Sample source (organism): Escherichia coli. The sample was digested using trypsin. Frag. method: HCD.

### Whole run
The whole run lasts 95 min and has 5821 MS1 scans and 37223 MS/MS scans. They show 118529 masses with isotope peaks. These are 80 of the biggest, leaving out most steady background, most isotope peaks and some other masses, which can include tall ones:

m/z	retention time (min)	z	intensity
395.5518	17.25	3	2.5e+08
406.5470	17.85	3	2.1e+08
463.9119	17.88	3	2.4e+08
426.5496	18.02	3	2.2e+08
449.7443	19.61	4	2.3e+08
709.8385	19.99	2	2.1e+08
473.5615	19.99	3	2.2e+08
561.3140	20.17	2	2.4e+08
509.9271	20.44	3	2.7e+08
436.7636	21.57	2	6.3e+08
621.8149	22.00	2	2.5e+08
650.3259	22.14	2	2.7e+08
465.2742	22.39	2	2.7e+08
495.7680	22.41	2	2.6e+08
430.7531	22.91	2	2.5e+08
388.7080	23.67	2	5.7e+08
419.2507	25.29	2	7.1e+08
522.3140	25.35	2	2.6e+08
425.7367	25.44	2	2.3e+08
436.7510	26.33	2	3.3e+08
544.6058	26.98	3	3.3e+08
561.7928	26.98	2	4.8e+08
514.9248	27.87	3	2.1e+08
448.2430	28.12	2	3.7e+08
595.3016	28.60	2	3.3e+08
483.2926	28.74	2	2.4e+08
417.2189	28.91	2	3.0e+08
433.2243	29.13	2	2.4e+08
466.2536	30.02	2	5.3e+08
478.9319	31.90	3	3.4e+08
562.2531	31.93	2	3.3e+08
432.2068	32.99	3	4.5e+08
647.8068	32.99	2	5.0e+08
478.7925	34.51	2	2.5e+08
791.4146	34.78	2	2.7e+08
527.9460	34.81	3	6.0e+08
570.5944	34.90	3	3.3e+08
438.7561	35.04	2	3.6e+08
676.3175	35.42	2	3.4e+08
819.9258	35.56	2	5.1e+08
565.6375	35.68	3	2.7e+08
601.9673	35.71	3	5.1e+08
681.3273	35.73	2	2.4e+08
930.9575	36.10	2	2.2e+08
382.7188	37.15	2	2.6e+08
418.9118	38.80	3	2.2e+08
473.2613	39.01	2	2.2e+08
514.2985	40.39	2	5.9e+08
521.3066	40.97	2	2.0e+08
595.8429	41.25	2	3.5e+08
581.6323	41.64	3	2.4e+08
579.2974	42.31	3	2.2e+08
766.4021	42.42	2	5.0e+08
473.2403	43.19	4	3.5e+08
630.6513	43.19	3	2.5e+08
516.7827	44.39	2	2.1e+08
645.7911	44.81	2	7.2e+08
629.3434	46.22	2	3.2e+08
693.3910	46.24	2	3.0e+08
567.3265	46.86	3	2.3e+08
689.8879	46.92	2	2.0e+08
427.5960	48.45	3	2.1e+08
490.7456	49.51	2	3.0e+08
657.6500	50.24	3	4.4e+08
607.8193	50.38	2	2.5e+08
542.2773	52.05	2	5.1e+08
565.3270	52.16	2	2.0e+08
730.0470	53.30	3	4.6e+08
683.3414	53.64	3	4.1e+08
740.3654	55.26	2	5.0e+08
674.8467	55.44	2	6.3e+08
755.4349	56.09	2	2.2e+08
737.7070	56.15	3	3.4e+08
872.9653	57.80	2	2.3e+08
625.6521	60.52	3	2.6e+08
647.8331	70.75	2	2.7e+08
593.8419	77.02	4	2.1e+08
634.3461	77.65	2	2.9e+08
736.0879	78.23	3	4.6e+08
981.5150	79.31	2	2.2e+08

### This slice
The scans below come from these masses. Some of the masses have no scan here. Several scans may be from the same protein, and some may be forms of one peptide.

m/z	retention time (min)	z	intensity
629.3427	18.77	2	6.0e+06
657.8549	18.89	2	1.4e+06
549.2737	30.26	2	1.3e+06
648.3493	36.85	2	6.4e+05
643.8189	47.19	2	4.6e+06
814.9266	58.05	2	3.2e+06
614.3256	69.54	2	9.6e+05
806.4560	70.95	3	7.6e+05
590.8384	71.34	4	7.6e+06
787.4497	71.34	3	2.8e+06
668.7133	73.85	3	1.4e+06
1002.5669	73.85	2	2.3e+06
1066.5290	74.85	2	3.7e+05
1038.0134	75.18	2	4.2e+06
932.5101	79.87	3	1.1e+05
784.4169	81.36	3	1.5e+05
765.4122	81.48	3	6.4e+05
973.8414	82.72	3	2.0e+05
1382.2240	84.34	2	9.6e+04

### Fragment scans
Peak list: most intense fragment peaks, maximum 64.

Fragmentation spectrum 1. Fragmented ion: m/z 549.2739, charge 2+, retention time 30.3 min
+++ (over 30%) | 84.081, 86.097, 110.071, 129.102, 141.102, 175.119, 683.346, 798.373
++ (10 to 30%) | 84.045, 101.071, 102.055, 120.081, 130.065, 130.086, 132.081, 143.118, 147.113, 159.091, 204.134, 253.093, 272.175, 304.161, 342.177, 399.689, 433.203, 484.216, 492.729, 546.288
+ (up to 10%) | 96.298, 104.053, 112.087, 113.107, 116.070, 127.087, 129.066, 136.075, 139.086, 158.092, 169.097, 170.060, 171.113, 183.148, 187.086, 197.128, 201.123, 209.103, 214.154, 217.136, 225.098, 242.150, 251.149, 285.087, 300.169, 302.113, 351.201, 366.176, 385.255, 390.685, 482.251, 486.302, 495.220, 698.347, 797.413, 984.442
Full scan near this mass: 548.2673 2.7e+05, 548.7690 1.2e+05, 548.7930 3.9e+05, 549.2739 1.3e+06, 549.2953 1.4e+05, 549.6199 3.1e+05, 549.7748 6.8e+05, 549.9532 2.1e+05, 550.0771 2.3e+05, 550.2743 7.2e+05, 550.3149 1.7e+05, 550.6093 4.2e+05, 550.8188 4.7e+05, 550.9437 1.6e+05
Call: LWDHLEER, 99%
Labelled peaks: 175.119 (y1), 304.161 (y2), 433.203 (y3), 546.288 (y4), 683.346 (y5), 342.177 (y5(2+)), 798.373 (y6), 399.689 (y6(2+)), 492.729 (y7(2+)), 300.169 (b2), 158.092 (y1-NH3), 390.685 (y6-H2O(2+)), 484.216 (y7-NH3(2+)), 272.175 (a2), 225.098 (int(DH-CO)), 251.149 (int(HL)), 253.093 (int(DH)), 302.113 (int(WD)), 366.176 (int(DHL)), 495.220 (int(DHLE)), 84.045 (imm(E-H2O)), 86.097 (imm(L/I)), 102.055 (imm(E)), 110.071 (imm(H)), 112.087 (imm(R-NH3)), 159.091 (imm(W))

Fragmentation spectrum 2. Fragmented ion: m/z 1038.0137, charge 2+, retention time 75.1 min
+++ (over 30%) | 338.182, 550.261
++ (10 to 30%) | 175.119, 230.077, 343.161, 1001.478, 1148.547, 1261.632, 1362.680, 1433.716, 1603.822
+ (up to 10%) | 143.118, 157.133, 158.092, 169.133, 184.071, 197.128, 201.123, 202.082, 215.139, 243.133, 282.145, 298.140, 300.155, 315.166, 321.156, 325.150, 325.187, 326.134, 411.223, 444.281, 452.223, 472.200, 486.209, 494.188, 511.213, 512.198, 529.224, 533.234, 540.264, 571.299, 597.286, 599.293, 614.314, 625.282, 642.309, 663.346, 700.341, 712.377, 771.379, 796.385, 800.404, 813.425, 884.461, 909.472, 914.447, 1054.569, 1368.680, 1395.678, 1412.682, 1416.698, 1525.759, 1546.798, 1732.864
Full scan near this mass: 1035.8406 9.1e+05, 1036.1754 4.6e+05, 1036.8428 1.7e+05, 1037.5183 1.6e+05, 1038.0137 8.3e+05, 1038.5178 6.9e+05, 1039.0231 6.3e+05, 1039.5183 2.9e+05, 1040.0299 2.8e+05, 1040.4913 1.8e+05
Call: NDIEGLATLFSNHIPDYR, 99%
Labelled peaks: 175.119 (y1), 338.182 (y2), 550.261 (y4), 663.346 (y5), 800.404 (y6), 914.447 (y7), 1001.478 (y8), 1148.547 (y9), 1261.632 (y10), 1362.680 (y11), 1433.716 (y12), 1546.798 (y13), 1603.822 (y14), 1732.864 (y15), 230.077 (b2), 343.161 (b3), 472.200 (b4), 529.224 (b5), 642.309 (b6), 1412.682 (b13), 1525.759 (b14), 158.092 (y1-NH3), 321.156 (y2-NH3), 533.234 (y4-NH3), 1416.698 (y12-NH3), 325.150 (b3-H2O), 326.134 (b3-NH3), 511.213 (b5-H2O), 512.198 (b5-NH3), 625.282 (b6-NH3), 796.385 (b8-H2O), 909.472 (b9-H2O), 202.082 (a2), 315.166 (a3), 614.314 (a6), 197.128 (int(TL-H2O)), 215.139 (int(TL)), 243.133 (int(IE)), 282.145 (int(IEG-H2O)), 300.155 (int(IEG)), 452.223 (int(SNHI)), 486.209 (int(FSNH))

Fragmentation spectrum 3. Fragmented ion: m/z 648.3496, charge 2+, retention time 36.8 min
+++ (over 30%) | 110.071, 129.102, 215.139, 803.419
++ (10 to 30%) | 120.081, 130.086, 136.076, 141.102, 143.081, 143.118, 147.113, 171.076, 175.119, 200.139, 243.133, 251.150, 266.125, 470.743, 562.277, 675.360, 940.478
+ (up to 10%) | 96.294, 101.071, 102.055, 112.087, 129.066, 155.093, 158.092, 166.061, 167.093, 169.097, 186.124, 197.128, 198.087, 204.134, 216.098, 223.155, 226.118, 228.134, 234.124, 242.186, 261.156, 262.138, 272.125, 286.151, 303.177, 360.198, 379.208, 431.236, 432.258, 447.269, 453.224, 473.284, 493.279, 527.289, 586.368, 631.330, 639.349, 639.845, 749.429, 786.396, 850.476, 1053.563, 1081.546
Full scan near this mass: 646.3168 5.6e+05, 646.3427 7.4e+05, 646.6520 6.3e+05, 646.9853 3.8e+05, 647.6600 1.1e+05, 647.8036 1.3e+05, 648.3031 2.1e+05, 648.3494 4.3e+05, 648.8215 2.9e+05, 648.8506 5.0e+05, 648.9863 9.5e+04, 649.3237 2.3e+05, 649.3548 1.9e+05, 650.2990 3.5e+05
Call: EILHQLMQQR, 99%
Labelled peaks: 175.119 (y1), 303.177 (y2), 431.236 (y3), 562.277 (y4), 675.360 (y5), 803.419 (y6), 940.478 (y7), 470.743 (y7(2+)), 1053.563 (y8), 527.289 (y8(2+)), 243.133 (b2), 493.279 (b4), 158.092 (y1-NH3), 286.151 (y2-NH3), 786.396 (y6-NH3), 102.055 (a1), 215.139 (a2), 223.155 (int(LH-CO)), 251.150 (int(LH)), 266.125 (int(HQ)), 379.208 (int(LHQ)), 101.071 (imm(Q)), 110.071 (imm(H)), 112.087 (imm(R-NH3))

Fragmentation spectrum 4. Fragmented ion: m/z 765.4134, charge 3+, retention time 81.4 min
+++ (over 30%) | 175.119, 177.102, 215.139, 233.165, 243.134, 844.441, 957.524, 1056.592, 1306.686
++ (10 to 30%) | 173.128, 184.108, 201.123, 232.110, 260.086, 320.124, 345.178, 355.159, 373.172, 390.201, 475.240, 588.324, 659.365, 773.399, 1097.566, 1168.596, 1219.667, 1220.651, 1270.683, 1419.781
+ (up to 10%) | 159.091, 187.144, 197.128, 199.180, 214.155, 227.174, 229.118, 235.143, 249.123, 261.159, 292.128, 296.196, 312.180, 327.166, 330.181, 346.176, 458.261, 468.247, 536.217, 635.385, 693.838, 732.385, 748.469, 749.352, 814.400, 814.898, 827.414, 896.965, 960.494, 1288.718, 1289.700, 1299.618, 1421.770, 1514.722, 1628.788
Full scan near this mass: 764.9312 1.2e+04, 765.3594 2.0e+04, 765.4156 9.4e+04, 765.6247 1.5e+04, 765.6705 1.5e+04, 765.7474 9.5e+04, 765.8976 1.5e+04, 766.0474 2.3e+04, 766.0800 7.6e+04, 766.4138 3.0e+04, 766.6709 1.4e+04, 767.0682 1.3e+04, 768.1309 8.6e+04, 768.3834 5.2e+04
Call: LEFLGDSILSYVIANALYHR, 99%
Labelled peaks: 175.119 (y1), 312.180 (y2), 475.240 (y3), 588.324 (y4), 659.365 (y5), 330.181 (y5(2+)), 773.399 (y6), 844.441 (y7), 957.524 (y8), 1056.592 (y9), 1219.667 (y10), 1306.686 (y11), 1419.781 (y12), 243.134 (b2), 390.201 (b3), 827.414 (y7-NH3), 215.139 (a2), 173.128 (int(SI-CO)), 199.180 (int(IL-CO)), 201.123 (int(SI)), 227.174 (int(IL)), 233.165 (int(FL-CO)), 260.086 (int(GDS)), 261.159 (int(FL)), 373.172 (int(LGDS))

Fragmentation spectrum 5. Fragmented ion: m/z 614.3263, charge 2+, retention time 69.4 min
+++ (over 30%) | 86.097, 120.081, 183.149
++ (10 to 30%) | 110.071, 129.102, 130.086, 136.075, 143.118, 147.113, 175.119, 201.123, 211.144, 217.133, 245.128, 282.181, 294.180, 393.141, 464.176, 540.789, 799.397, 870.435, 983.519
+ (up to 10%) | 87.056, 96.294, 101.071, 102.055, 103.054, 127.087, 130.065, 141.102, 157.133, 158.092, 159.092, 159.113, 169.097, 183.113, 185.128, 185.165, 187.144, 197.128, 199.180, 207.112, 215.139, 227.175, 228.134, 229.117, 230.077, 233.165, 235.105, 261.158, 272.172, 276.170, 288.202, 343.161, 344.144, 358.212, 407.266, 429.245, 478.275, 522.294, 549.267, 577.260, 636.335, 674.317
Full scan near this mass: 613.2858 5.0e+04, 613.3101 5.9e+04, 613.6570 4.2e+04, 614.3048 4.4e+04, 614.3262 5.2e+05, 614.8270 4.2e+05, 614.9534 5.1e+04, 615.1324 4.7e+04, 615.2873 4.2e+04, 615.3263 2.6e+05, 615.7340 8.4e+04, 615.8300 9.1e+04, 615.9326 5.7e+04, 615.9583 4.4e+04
Call: FPLAYNDLFK, 99%
Labelled peaks: 147.113 (y1), 294.180 (y2), 407.266 (y3), 522.294 (y4), 636.335 (y5), 799.397 (y6), 870.435 (y7), 983.519 (y8), 540.789 (y9(2+)), 245.128 (b2), 358.212 (b3), 429.245 (b4), 129.102 (y1-H2O), 130.086 (y1-NH3), 276.170 (y2-H2O), 217.133 (a2), 157.133 (int(LA-CO)), 183.149 (int(PL-CO)), 185.128 (int(LA)), 201.123 (int(DL-CO)), 211.144 (int(PL)), 229.117 (int(DL)), 230.077 (int(ND)), 233.165 (int(LF-CO)), 261.158 (int(LF)), 282.181 (int(PLA)), 343.161 (int(NDL)), 393.141 (int(YND)), 464.176 (int(AYND)), 674.317 (int(PLAYND)), 86.097 (imm(L/I)), 87.056 (imm(N)), 120.081 (imm(F)), 136.075 (imm(Y))

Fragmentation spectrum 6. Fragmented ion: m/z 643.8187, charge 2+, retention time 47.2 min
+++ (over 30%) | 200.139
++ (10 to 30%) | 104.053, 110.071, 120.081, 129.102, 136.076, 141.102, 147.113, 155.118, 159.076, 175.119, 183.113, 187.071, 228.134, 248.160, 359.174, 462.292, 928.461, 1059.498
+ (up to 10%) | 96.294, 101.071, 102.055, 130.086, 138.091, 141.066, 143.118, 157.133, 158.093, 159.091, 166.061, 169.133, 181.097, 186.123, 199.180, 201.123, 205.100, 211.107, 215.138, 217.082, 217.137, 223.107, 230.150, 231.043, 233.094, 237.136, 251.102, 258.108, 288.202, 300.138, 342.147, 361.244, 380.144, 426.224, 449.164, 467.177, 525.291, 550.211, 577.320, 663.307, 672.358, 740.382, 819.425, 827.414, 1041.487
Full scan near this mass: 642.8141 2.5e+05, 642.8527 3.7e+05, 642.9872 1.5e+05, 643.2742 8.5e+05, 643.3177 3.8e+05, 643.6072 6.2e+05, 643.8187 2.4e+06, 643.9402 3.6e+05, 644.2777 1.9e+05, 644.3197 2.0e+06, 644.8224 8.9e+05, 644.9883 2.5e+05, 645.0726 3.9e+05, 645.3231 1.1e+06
Call: NLMTSYDTLTK, 99%
Labelled peaks: 147.113 (y1), 248.160 (y2), 361.244 (y3), 462.292 (y4), 577.320 (y5), 740.382 (y6), 827.414 (y7), 928.461 (y8), 1059.498 (y9), 228.134 (b2), 359.174 (b3), 129.102 (y1-H2O), 130.086 (y1-NH3), 230.150 (y2-H2O), 1041.487 (y9-H2O), 211.107 (b2-NH3), 342.147 (b3-NH3), 200.139 (a2), 205.100 (int(MT-CO)), 215.138 (int(TL)), 217.082 (int(DT)), 223.107 (int(SY-CO)), 233.094 (int(MT)), 251.102 (int(SY)), 380.144 (int(YDT)), 467.177 (int(TSYD)), 104.053 (imm(M)), 136.076 (imm(Y))

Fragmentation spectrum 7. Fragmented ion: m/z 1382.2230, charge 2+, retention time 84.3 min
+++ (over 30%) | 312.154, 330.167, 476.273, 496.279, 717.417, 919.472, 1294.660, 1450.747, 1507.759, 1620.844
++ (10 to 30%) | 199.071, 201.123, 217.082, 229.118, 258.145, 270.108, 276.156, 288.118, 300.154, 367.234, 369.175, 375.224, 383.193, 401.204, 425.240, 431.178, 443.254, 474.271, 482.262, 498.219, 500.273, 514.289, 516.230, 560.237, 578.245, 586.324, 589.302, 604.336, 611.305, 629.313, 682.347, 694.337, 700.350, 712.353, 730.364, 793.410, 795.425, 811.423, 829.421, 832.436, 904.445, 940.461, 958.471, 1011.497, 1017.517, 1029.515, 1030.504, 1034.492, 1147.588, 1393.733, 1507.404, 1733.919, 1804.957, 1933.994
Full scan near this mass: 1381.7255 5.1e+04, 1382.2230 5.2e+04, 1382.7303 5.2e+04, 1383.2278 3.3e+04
Call: ESILADTVEALIGGVFLDSDIQTVEK isolated at M+1, 99%
Labelled peaks: 276.156 (y2), 375.224 (y3), 476.273 (y4), 604.336 (y5), 717.417 (y6), 832.436 (y7), 919.472 (y8), 1034.492 (y9), 1147.588 (y10), 1294.660 (y11), 1393.733 (y12), 1450.747 (y13), 1507.759 (y14), 1620.844 (y15), 1733.919 (y16), 1804.957 (y17), 1933.994 (y18), 217.082 (b2), 330.167 (b3), 443.254 (b4), 514.289 (b5), 629.313 (b6), 730.364 (b7), 829.421 (b8), 958.471 (b9), 1029.515 (b10), 258.145 (y2-H2O), 586.324 (y5-H2O), 199.071 (b2-H2O), 312.154 (b3-H2O), 425.240 (b4-H2O), 496.279 (b5-H2O), 611.305 (b6-H2O), 712.353 (b7-H2O), 811.423 (b8-H2O), 940.461 (b9-H2O), 1011.497 (b10-H2O), 201.123 (int(SI)), 229.118 (int(VE)), 270.108 (int(ADT-H2O)), 288.118 (int(ADT)), 300.154 (int(LAD)), 401.204 (int(LADT)), 431.178 (int(LDSD))

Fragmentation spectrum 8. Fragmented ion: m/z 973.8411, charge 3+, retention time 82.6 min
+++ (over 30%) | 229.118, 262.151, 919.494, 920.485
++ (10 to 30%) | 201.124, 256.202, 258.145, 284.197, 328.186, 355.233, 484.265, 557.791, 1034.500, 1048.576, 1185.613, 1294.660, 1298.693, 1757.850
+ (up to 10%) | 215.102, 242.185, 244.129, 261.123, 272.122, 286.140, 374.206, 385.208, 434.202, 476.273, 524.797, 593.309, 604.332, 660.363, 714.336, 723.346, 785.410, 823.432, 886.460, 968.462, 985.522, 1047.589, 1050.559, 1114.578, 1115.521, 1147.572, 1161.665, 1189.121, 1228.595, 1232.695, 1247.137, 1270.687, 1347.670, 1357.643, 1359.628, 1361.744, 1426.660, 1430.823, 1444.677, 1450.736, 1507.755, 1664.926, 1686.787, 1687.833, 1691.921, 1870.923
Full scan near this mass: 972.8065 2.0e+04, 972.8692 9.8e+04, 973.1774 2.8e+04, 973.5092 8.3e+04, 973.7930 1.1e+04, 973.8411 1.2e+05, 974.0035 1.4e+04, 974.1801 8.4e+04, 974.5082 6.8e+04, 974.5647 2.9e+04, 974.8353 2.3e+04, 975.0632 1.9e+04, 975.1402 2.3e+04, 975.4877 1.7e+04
Call: RESILADTVEALIGGVFLDSDIQTVEK isolated at M+1, 90%
Labelled peaks: 476.273 (y4), 604.332 (y5), 1034.500 (y9), 1147.572 (y10), 1294.660 (y11), 1450.736 (y13), 1507.755 (y14), 785.410 (b7), 886.460 (b8), 985.522 (b9), 1114.578 (b10), 557.791 (b10(2+)), 1185.613 (b11), 593.309 (b11(2+)), 1298.693 (b12), 258.145 (y2-H2O), 484.265 (b9-H2O(2+)), 284.197 (int(LIG)), 355.233 (int(ALIG))

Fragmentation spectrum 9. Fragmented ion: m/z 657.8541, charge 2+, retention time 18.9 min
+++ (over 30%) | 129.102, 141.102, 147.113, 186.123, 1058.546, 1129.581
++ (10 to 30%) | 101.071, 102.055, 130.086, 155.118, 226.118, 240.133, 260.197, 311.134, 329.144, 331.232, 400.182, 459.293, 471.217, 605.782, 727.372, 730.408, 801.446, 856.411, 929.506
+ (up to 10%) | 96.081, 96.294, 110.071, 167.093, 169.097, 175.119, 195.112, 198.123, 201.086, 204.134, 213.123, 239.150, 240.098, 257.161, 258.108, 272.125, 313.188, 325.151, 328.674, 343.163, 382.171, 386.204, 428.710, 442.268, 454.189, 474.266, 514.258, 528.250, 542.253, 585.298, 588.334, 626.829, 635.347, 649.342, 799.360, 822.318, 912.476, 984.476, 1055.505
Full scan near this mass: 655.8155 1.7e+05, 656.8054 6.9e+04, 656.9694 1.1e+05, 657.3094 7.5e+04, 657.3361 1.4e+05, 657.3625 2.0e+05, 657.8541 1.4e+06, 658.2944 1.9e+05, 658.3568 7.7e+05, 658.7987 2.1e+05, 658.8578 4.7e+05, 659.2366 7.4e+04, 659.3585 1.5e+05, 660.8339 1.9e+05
Call: [Carbamidomethyl]-KAEQAAAEQALK, 80%; alternatively K[Carbamidomethyl]AEQAAAEQALK, 10%
Labelled peaks, taking the likeliest candidate: 147.113 (y1), 260.197 (y2), 331.232 (y3), 459.293 (y4), 588.334 (y5), 730.408 (y7), 801.446 (y8), 929.506 (y9), 1058.546 (y10), 1129.581 (y11), 186.123 (b1), 257.161 (b2), 386.204 (b3), 514.258 (b4), 585.298 (b5), 328.674 (b6(2+)), 727.372 (b7), 856.411 (b8), 428.710 (b8(2+)), 984.476 (b9), 1055.505 (b10), 129.102 (y1-H2O), 130.086 (y1-NH3), 442.268 (y4-NH3), 912.476 (y9-NH3), 239.150 (b2-H2O), 240.133 (b2-NH3), 649.342 (precursor-NH3(2+)), 201.086 (int(AE)), 240.098 (int(EQ-H2O)), 258.108 (int(EQ)), 272.125 (int(AAE)), 311.134 (int(AEQ-H2O)), 313.188 (int(QAL)), 329.144 (int(AEQ)), 343.163 (int(AAAE)), 400.182 (int(AEQA)), 101.071 (imm(Q)), 102.055 (imm(E))

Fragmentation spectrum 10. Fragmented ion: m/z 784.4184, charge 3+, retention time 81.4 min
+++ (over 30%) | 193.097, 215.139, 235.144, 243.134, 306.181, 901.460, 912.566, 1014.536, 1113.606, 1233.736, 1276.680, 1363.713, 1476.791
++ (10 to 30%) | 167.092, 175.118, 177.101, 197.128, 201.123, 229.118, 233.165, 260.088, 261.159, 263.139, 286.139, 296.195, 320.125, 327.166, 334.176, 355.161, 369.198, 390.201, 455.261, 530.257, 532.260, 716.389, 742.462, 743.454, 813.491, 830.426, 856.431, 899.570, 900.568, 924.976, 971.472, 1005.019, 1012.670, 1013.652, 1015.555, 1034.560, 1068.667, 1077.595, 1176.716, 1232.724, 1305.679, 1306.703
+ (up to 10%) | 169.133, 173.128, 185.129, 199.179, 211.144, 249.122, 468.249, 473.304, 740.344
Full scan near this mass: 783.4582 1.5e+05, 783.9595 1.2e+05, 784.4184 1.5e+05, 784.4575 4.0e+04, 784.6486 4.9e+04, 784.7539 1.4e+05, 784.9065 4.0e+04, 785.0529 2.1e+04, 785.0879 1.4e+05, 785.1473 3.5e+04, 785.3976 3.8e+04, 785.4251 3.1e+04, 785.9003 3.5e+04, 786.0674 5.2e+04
Compared with scan 4, the neutral mass is about 57.01 Da heavier. The peaks in common include scan 4's b2, b3 and y1. Moved by the same mass: that scan's y2 to 369.198, y3 to 532.260, y5 to 716.389, y6 to 830.426, y7 to 901.460.
Call: LEFLGDSILSYVIANALYH[Carbamidomethyl]R, 90%
Labelled peaks: 175.118 (y1), 369.198 (y2), 532.260 (y3), 716.389 (y5), 830.426 (y6), 901.460 (y7), 1014.536 (y8), 1113.606 (y9), 1276.680 (y10), 1363.713 (y11), 1476.791 (y12), 924.976 (y16(2+)), 243.134 (b2), 390.201 (b3), 215.139 (a2), 260.088 (int(GDS)), 286.139 (int(LGD))

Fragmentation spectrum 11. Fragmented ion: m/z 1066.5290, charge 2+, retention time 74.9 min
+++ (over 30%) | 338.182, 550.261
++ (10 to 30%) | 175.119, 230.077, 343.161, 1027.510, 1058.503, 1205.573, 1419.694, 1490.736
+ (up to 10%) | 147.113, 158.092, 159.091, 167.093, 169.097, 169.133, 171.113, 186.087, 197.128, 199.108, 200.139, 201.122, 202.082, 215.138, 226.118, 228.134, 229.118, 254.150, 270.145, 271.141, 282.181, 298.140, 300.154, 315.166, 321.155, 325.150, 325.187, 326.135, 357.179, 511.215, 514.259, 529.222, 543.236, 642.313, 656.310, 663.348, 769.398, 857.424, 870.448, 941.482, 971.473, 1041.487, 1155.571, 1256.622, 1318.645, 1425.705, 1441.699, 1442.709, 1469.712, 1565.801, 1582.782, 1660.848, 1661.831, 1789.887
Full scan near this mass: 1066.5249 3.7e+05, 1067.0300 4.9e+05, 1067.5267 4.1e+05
Compared with scan 2, this peptide measures about 57.03 Da heavier. Recurring here: scan 2's b2, b3, b5, b6, y1, y2, y4 and y5. Shifted by that mass: that scan's b13 to 1469.712, b14 to 1582.782, y6 to 857.424, y7 to 971.473, y8 to 1058.503.
Call: NDIEGLATLFSNH[Carbamidomethyl]IPDYR, 90%
Labelled peaks: 175.119 (y1), 338.182 (y2), 550.261 (y4), 663.348 (y5), 857.424 (y6), 971.473 (y7), 1058.503 (y8), 1205.573 (y9), 1318.645 (y10), 1419.694 (y11), 1490.736 (y12), 1660.848 (y14), 1789.887 (y15), 230.077 (b2), 343.161 (b3), 529.222 (b5), 642.313 (b6), 1469.712 (b13), 1582.782 (b14), 158.092 (y1-NH3), 321.155 (y2-NH3), 1041.487 (y8-NH3), 325.150 (b3-H2O), 326.135 (b3-NH3), 511.215 (b5-H2O), 1661.831 (b15-H2O), 202.082 (a2), 315.166 (a3), 1441.699 (a13), 171.113 (int(GL)), 197.128 (int(TL-H2O)), 201.122 (int(DI-CO)), 215.138 (int(TL)), 229.118 (int(DI)), 300.154 (int(IEG)), 1442.709 (a13 iso1)

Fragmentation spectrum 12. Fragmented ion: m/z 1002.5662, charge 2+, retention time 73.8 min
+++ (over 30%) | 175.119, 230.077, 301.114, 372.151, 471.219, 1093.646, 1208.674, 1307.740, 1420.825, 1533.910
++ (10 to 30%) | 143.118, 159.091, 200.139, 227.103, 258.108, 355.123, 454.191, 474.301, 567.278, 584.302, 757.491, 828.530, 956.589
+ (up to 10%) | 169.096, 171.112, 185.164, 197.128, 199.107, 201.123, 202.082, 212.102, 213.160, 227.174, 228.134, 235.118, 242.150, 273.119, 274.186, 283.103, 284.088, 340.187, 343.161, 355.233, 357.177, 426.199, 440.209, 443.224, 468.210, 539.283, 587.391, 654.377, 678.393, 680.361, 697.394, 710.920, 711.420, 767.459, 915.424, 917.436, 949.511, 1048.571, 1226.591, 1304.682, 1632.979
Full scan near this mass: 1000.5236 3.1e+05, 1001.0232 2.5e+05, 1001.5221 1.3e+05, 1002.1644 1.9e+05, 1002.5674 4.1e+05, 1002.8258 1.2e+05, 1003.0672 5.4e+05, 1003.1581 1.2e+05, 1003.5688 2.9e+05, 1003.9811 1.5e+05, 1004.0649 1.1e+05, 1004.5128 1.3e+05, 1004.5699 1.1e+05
Call: NDAAVLLVDHQAGLLSLVR, 99%
Labelled peaks: 175.119 (y1), 274.186 (y2), 474.301 (y4), 587.391 (y5), 757.491 (y7), 828.530 (y8), 956.589 (y9), 1093.646 (y10), 1208.674 (y11), 1307.740 (y12), 654.377 (y12(2+)), 1420.825 (y13), 710.920 (y13(2+)), 1533.910 (y14), 767.459 (y14(2+)), 1632.979 (y15), 230.077 (b2), 301.114 (b3), 372.151 (b4), 471.219 (b5), 584.302 (b6), 697.394 (b7), 283.103 (b3-H2O), 284.088 (b3-NH3), 355.123 (b4-NH3), 454.191 (b5-NH3), 567.278 (b6-NH3), 680.361 (b7-NH3), 202.082 (a2), 273.119 (a3), 443.224 (a5), 143.118 (int(AV-CO)), 171.112 (int(AV)), 185.164 (int(VL-CO)), 201.123 (int(LS)), 213.160 (int(VL)), 227.174 (int(LL)), 242.150 (int(AAV)), 258.108 (int(DAA)), 355.233 (int(AAVL)), 357.177 (int(DAAV)), 711.420 (y13(2+) iso1)

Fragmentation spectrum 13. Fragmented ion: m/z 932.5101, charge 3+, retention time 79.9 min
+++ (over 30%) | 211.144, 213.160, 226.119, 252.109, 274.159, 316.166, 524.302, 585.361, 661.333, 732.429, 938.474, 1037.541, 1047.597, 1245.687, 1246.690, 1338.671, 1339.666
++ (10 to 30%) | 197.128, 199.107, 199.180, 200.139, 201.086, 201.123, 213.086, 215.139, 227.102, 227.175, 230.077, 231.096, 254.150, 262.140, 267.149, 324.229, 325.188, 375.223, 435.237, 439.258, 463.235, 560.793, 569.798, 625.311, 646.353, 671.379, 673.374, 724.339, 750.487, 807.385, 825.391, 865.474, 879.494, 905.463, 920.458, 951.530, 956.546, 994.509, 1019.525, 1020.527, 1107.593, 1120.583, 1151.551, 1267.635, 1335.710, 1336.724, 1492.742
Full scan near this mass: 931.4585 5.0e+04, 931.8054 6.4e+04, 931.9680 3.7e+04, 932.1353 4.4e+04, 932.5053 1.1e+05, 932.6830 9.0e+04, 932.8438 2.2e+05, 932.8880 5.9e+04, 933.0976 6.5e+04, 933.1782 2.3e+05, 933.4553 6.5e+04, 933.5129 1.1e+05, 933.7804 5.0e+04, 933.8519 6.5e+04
Call: GWETHLTIVTEALVPTPAFFPLIDK, 99%
Labelled peaks: 262.140 (y2), 375.223 (y3), 585.361 (y5), 732.429 (y6), 879.494 (y7), 1047.597 (y9), 524.302 (y9(2+)), 1245.687 (y11), 724.339 (b6), 825.391 (b7), 938.474 (b8), 1037.541 (b9), 569.798 (b10(2+)), 1267.635 (b11), 1338.671 (b12), 807.385 (b7-H2O), 920.458 (b8-H2O), 1019.525 (b9-H2O), 1120.583 (b10-H2O), 560.793 (b10-H2O(2+)), 625.311 (b11-H2O(2+)), 316.166 (int(PAF)), 324.229 (int(PLI)), 439.258 (int(PLID)), 463.235 (int(PAFF)), 661.333 (int(PTPAFF)), 673.374 (int(PAFFPL)), 1246.690 (y11 iso1), 1339.666 (b12 iso1)

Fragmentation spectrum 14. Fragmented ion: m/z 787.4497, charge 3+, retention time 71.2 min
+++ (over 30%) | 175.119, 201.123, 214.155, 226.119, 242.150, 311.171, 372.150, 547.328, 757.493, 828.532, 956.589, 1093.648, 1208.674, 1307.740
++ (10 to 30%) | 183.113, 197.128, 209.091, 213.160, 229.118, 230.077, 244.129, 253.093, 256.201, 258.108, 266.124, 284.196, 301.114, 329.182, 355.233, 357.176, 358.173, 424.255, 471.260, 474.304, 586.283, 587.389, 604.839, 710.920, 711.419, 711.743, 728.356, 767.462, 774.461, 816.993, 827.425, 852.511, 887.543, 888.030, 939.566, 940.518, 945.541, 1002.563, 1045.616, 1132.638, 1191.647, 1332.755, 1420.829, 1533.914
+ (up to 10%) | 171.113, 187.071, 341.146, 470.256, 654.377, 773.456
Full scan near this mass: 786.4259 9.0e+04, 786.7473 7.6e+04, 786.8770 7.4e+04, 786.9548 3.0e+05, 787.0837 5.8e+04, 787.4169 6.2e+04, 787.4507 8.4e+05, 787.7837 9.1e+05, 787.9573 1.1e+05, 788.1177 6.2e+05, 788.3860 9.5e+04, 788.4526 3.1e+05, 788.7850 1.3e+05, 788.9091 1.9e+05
Against scan 12, the neutral mass is about 356.21 Da heavier. Recurring here: that scan's y10, y11, y12, y12(2+), y13, y13(2+), y14 and y14(2+). Moved by the same mass: scan 12's b2 to 586.283 (b5 here), b4 to 728.356 (b7 here), b5 to 827.425 (b8 here), b6 to 940.518 (b9 here).
Call: LDKNDAAVLLVDHQAGLLSLVR, 99%
Labelled peaks: 175.119 (y1), 474.304 (y4), 587.389 (y5), 757.493 (y7), 828.532 (y8), 956.589 (y9), 1093.648 (y10), 547.328 (y10(2+)), 1208.674 (y11), 604.839 (y11(2+)), 1307.740 (y12), 654.377 (y12(2+)), 1420.829 (y13), 710.920 (y13(2+)), 1533.914 (y14), 767.462 (y14(2+)), 816.993 (y15(2+)), 852.511 (y16(2+)), 888.030 (y17(2+)), 945.541 (y18(2+)), 1002.563 (y19(2+)), 229.118 (b2), 471.260 (b4), 586.283 (b5), 728.356 (b7), 827.425 (b8), 940.518 (b9), 939.566 (y9-NH3), 1191.647 (y11-NH3), 201.123 (a2), 171.113 (int(AV)), 187.071 (int(DA)), 213.160 (int(VL)), 230.077 (int(ND)), 242.150 (int(AAV)), 244.129 (int(DK)), 253.093 (int(DH)), 258.108 (int(DAA)), 266.124 (int(HQ)), 284.196 (int(AVL)), 301.114 (int(NDA)), 355.233 (int(AAVL)), 357.176 (int(DAAV)), 358.173 (int(DKN)), 372.150 (int(NDAA)), 711.419 (y13(2+) iso1)

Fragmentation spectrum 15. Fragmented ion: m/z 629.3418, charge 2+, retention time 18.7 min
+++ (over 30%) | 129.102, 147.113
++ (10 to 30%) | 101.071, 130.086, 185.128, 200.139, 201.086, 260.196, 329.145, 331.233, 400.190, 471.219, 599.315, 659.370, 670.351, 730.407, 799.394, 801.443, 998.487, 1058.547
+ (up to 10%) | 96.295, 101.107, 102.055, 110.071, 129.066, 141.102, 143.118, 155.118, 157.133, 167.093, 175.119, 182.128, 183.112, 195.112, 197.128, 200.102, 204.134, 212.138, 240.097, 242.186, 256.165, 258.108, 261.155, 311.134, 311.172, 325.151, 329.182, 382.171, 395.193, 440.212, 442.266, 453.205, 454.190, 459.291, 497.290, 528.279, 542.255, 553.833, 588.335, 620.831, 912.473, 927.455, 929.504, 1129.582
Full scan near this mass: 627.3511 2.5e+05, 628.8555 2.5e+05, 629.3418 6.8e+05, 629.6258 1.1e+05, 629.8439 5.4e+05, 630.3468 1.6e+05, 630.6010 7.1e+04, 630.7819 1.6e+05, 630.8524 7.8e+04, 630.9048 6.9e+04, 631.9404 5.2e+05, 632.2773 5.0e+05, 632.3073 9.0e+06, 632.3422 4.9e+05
Call: KAEQAAAEQALK, 99%
Labelled peaks: 147.113 (y1), 260.196 (y2), 331.233 (y3), 459.291 (y4), 588.335 (y5), 659.370 (y6), 730.407 (y7), 801.443 (y8), 929.504 (y9), 1058.547 (y10), 1129.582 (y11), 200.139 (b2), 329.182 (b3), 528.279 (b5), 599.315 (b6), 670.351 (b7), 799.394 (b8), 927.455 (b9), 998.487 (b10), 129.102 (y1-H2O), 130.086 (y1-NH3), 242.186 (y2-H2O), 442.266 (y4-NH3), 912.473 (y9-NH3), 182.128 (b2-H2O), 183.112 (b2-NH3), 311.172 (b3-H2O), 440.212 (b4-NH3), 101.107 (a1), 620.831 (precursor-NH3(2+)), 157.133 (int(AL-CO)), 185.128 (int(AL)), 200.102 (int(QA)), 201.086 (int(AE)), 240.097 (int(EQ-H2O)), 258.108 (int(EQ)), 311.134 (int(AEQ-H2O)), 329.145 (int(AEQ)), 101.071 (imm(Q)), 102.055 (imm(E))

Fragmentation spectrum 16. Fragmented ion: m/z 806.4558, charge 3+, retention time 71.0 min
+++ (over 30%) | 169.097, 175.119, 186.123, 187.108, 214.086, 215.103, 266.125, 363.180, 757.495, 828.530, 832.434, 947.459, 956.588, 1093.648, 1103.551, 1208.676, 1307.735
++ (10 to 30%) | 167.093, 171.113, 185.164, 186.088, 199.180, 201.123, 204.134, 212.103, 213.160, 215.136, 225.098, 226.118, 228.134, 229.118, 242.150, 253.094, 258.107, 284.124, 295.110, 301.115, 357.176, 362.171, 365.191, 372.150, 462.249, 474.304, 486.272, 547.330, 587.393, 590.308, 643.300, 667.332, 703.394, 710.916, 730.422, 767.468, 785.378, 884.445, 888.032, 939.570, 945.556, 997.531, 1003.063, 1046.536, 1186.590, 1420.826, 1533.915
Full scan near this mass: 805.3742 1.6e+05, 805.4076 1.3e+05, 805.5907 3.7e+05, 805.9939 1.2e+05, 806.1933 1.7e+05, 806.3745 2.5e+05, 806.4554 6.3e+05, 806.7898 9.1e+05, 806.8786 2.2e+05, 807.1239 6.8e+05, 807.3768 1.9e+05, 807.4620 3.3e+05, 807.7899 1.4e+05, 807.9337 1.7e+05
Compared with scan 14, the neutral mass is about 57.02 Da heavier. The peaks in common include that scan's y10, y10(2+), y11, y12, y13, y13(2+), y14 and y17(2+). Shifted by that mass: that scan's b5 to 643.300, b7 to 785.378, b8 to 884.445, b9 to 997.531.
Call: [Carbamidomethyl]-LDKNDAAVLLVDHQAGLLSLVR, 60%; alternatively LDK[Carbamidomethyl]NDAAVLLVDHQAGLLSLVR, 10%; alternatively something else, 30%
Labelled peaks, taking the likeliest candidate: 175.119 (y1), 474.304 (y4), 587.393 (y5), 757.495 (y7), 828.530 (y8), 956.588 (y9), 1093.648 (y10), 547.330 (y10(2+)), 1208.676 (y11), 1307.735 (y12), 1420.826 (y13), 710.916 (y13(2+)), 1533.915 (y14), 888.032 (y17(2+)), 171.113 (b1), 643.300 (b5), 785.378 (b7), 884.445 (b8), 997.531 (b9), 939.570 (y9-NH3), 242.150 (int(AAV)), 258.107 (int(DAA)), 301.115 (int(NDA)), 357.176 (int(DAAV)), 372.150 (int(NDAA))

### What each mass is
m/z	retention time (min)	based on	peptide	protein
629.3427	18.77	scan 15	KAEQAAAEQALK	rnc
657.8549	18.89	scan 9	[Carbamidomethyl]-KAEQAAAEQALK (site uncertain)	rnc
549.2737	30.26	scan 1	LWDHLEER	slt
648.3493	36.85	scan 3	EILHQLMQQR	slt
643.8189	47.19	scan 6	NLMTSYDTLTK	ycaC
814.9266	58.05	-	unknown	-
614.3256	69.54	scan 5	FPLAYNDLFK	slt
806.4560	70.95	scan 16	[Carbamidomethyl]-LDKNDAAVLLVDHQAGLLSLVR (uncertain)	ycaC, if the peptide is right
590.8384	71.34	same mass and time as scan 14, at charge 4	LDKNDAAVLLVDHQAGLLSLVR	ycaC
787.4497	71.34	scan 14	LDKNDAAVLLVDHQAGLLSLVR	ycaC
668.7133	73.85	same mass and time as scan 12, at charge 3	NDAAVLLVDHQAGLLSLVR	ycaC
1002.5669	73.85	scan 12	NDAAVLLVDHQAGLLSLVR	ycaC
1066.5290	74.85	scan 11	NDIEGLATLFSNH[Carbamidomethyl]IPDYR	ycaC
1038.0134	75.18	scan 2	NDIEGLATLFSNHIPDYR	ycaC
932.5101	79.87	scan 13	GWETHLTIVTEALVPTPAFFPLIDK	yhaJ
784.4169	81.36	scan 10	LEFLGDSILSYVIANALYH[Carbamidomethyl]R	rnc
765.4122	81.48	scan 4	LEFLGDSILSYVIANALYHR	rnc
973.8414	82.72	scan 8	RESILADTVEALIGGVFLDSDIQTVEK isolated at M+1	rnc
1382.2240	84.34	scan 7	ESILADTVEALIGGVFLDSDIQTVEK isolated at M+1	rnc

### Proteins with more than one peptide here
- Scans 1, 3 and 5: 3 peptides of Soluble lytic murein transglycosylase (slt, P0AGC4). These scans cover residues 367-376 and 468-485 of its 645 residues.
- Scans 2, 6, 11, 12 and 14: 4 peptides of Probable hydrolase YcaC (ycaC, P21367). These scans cover residues 8-29 and 178-206 of its 208 residues. Scan 16 may belong here too.
- Scans 4, 7, 8, 9, 10 and 15: 4 peptides of Ribonuclease 3 (rnc, P0A7Y2). These scans cover residues 40-59, 108-134 and 210-221 of its 226 residues.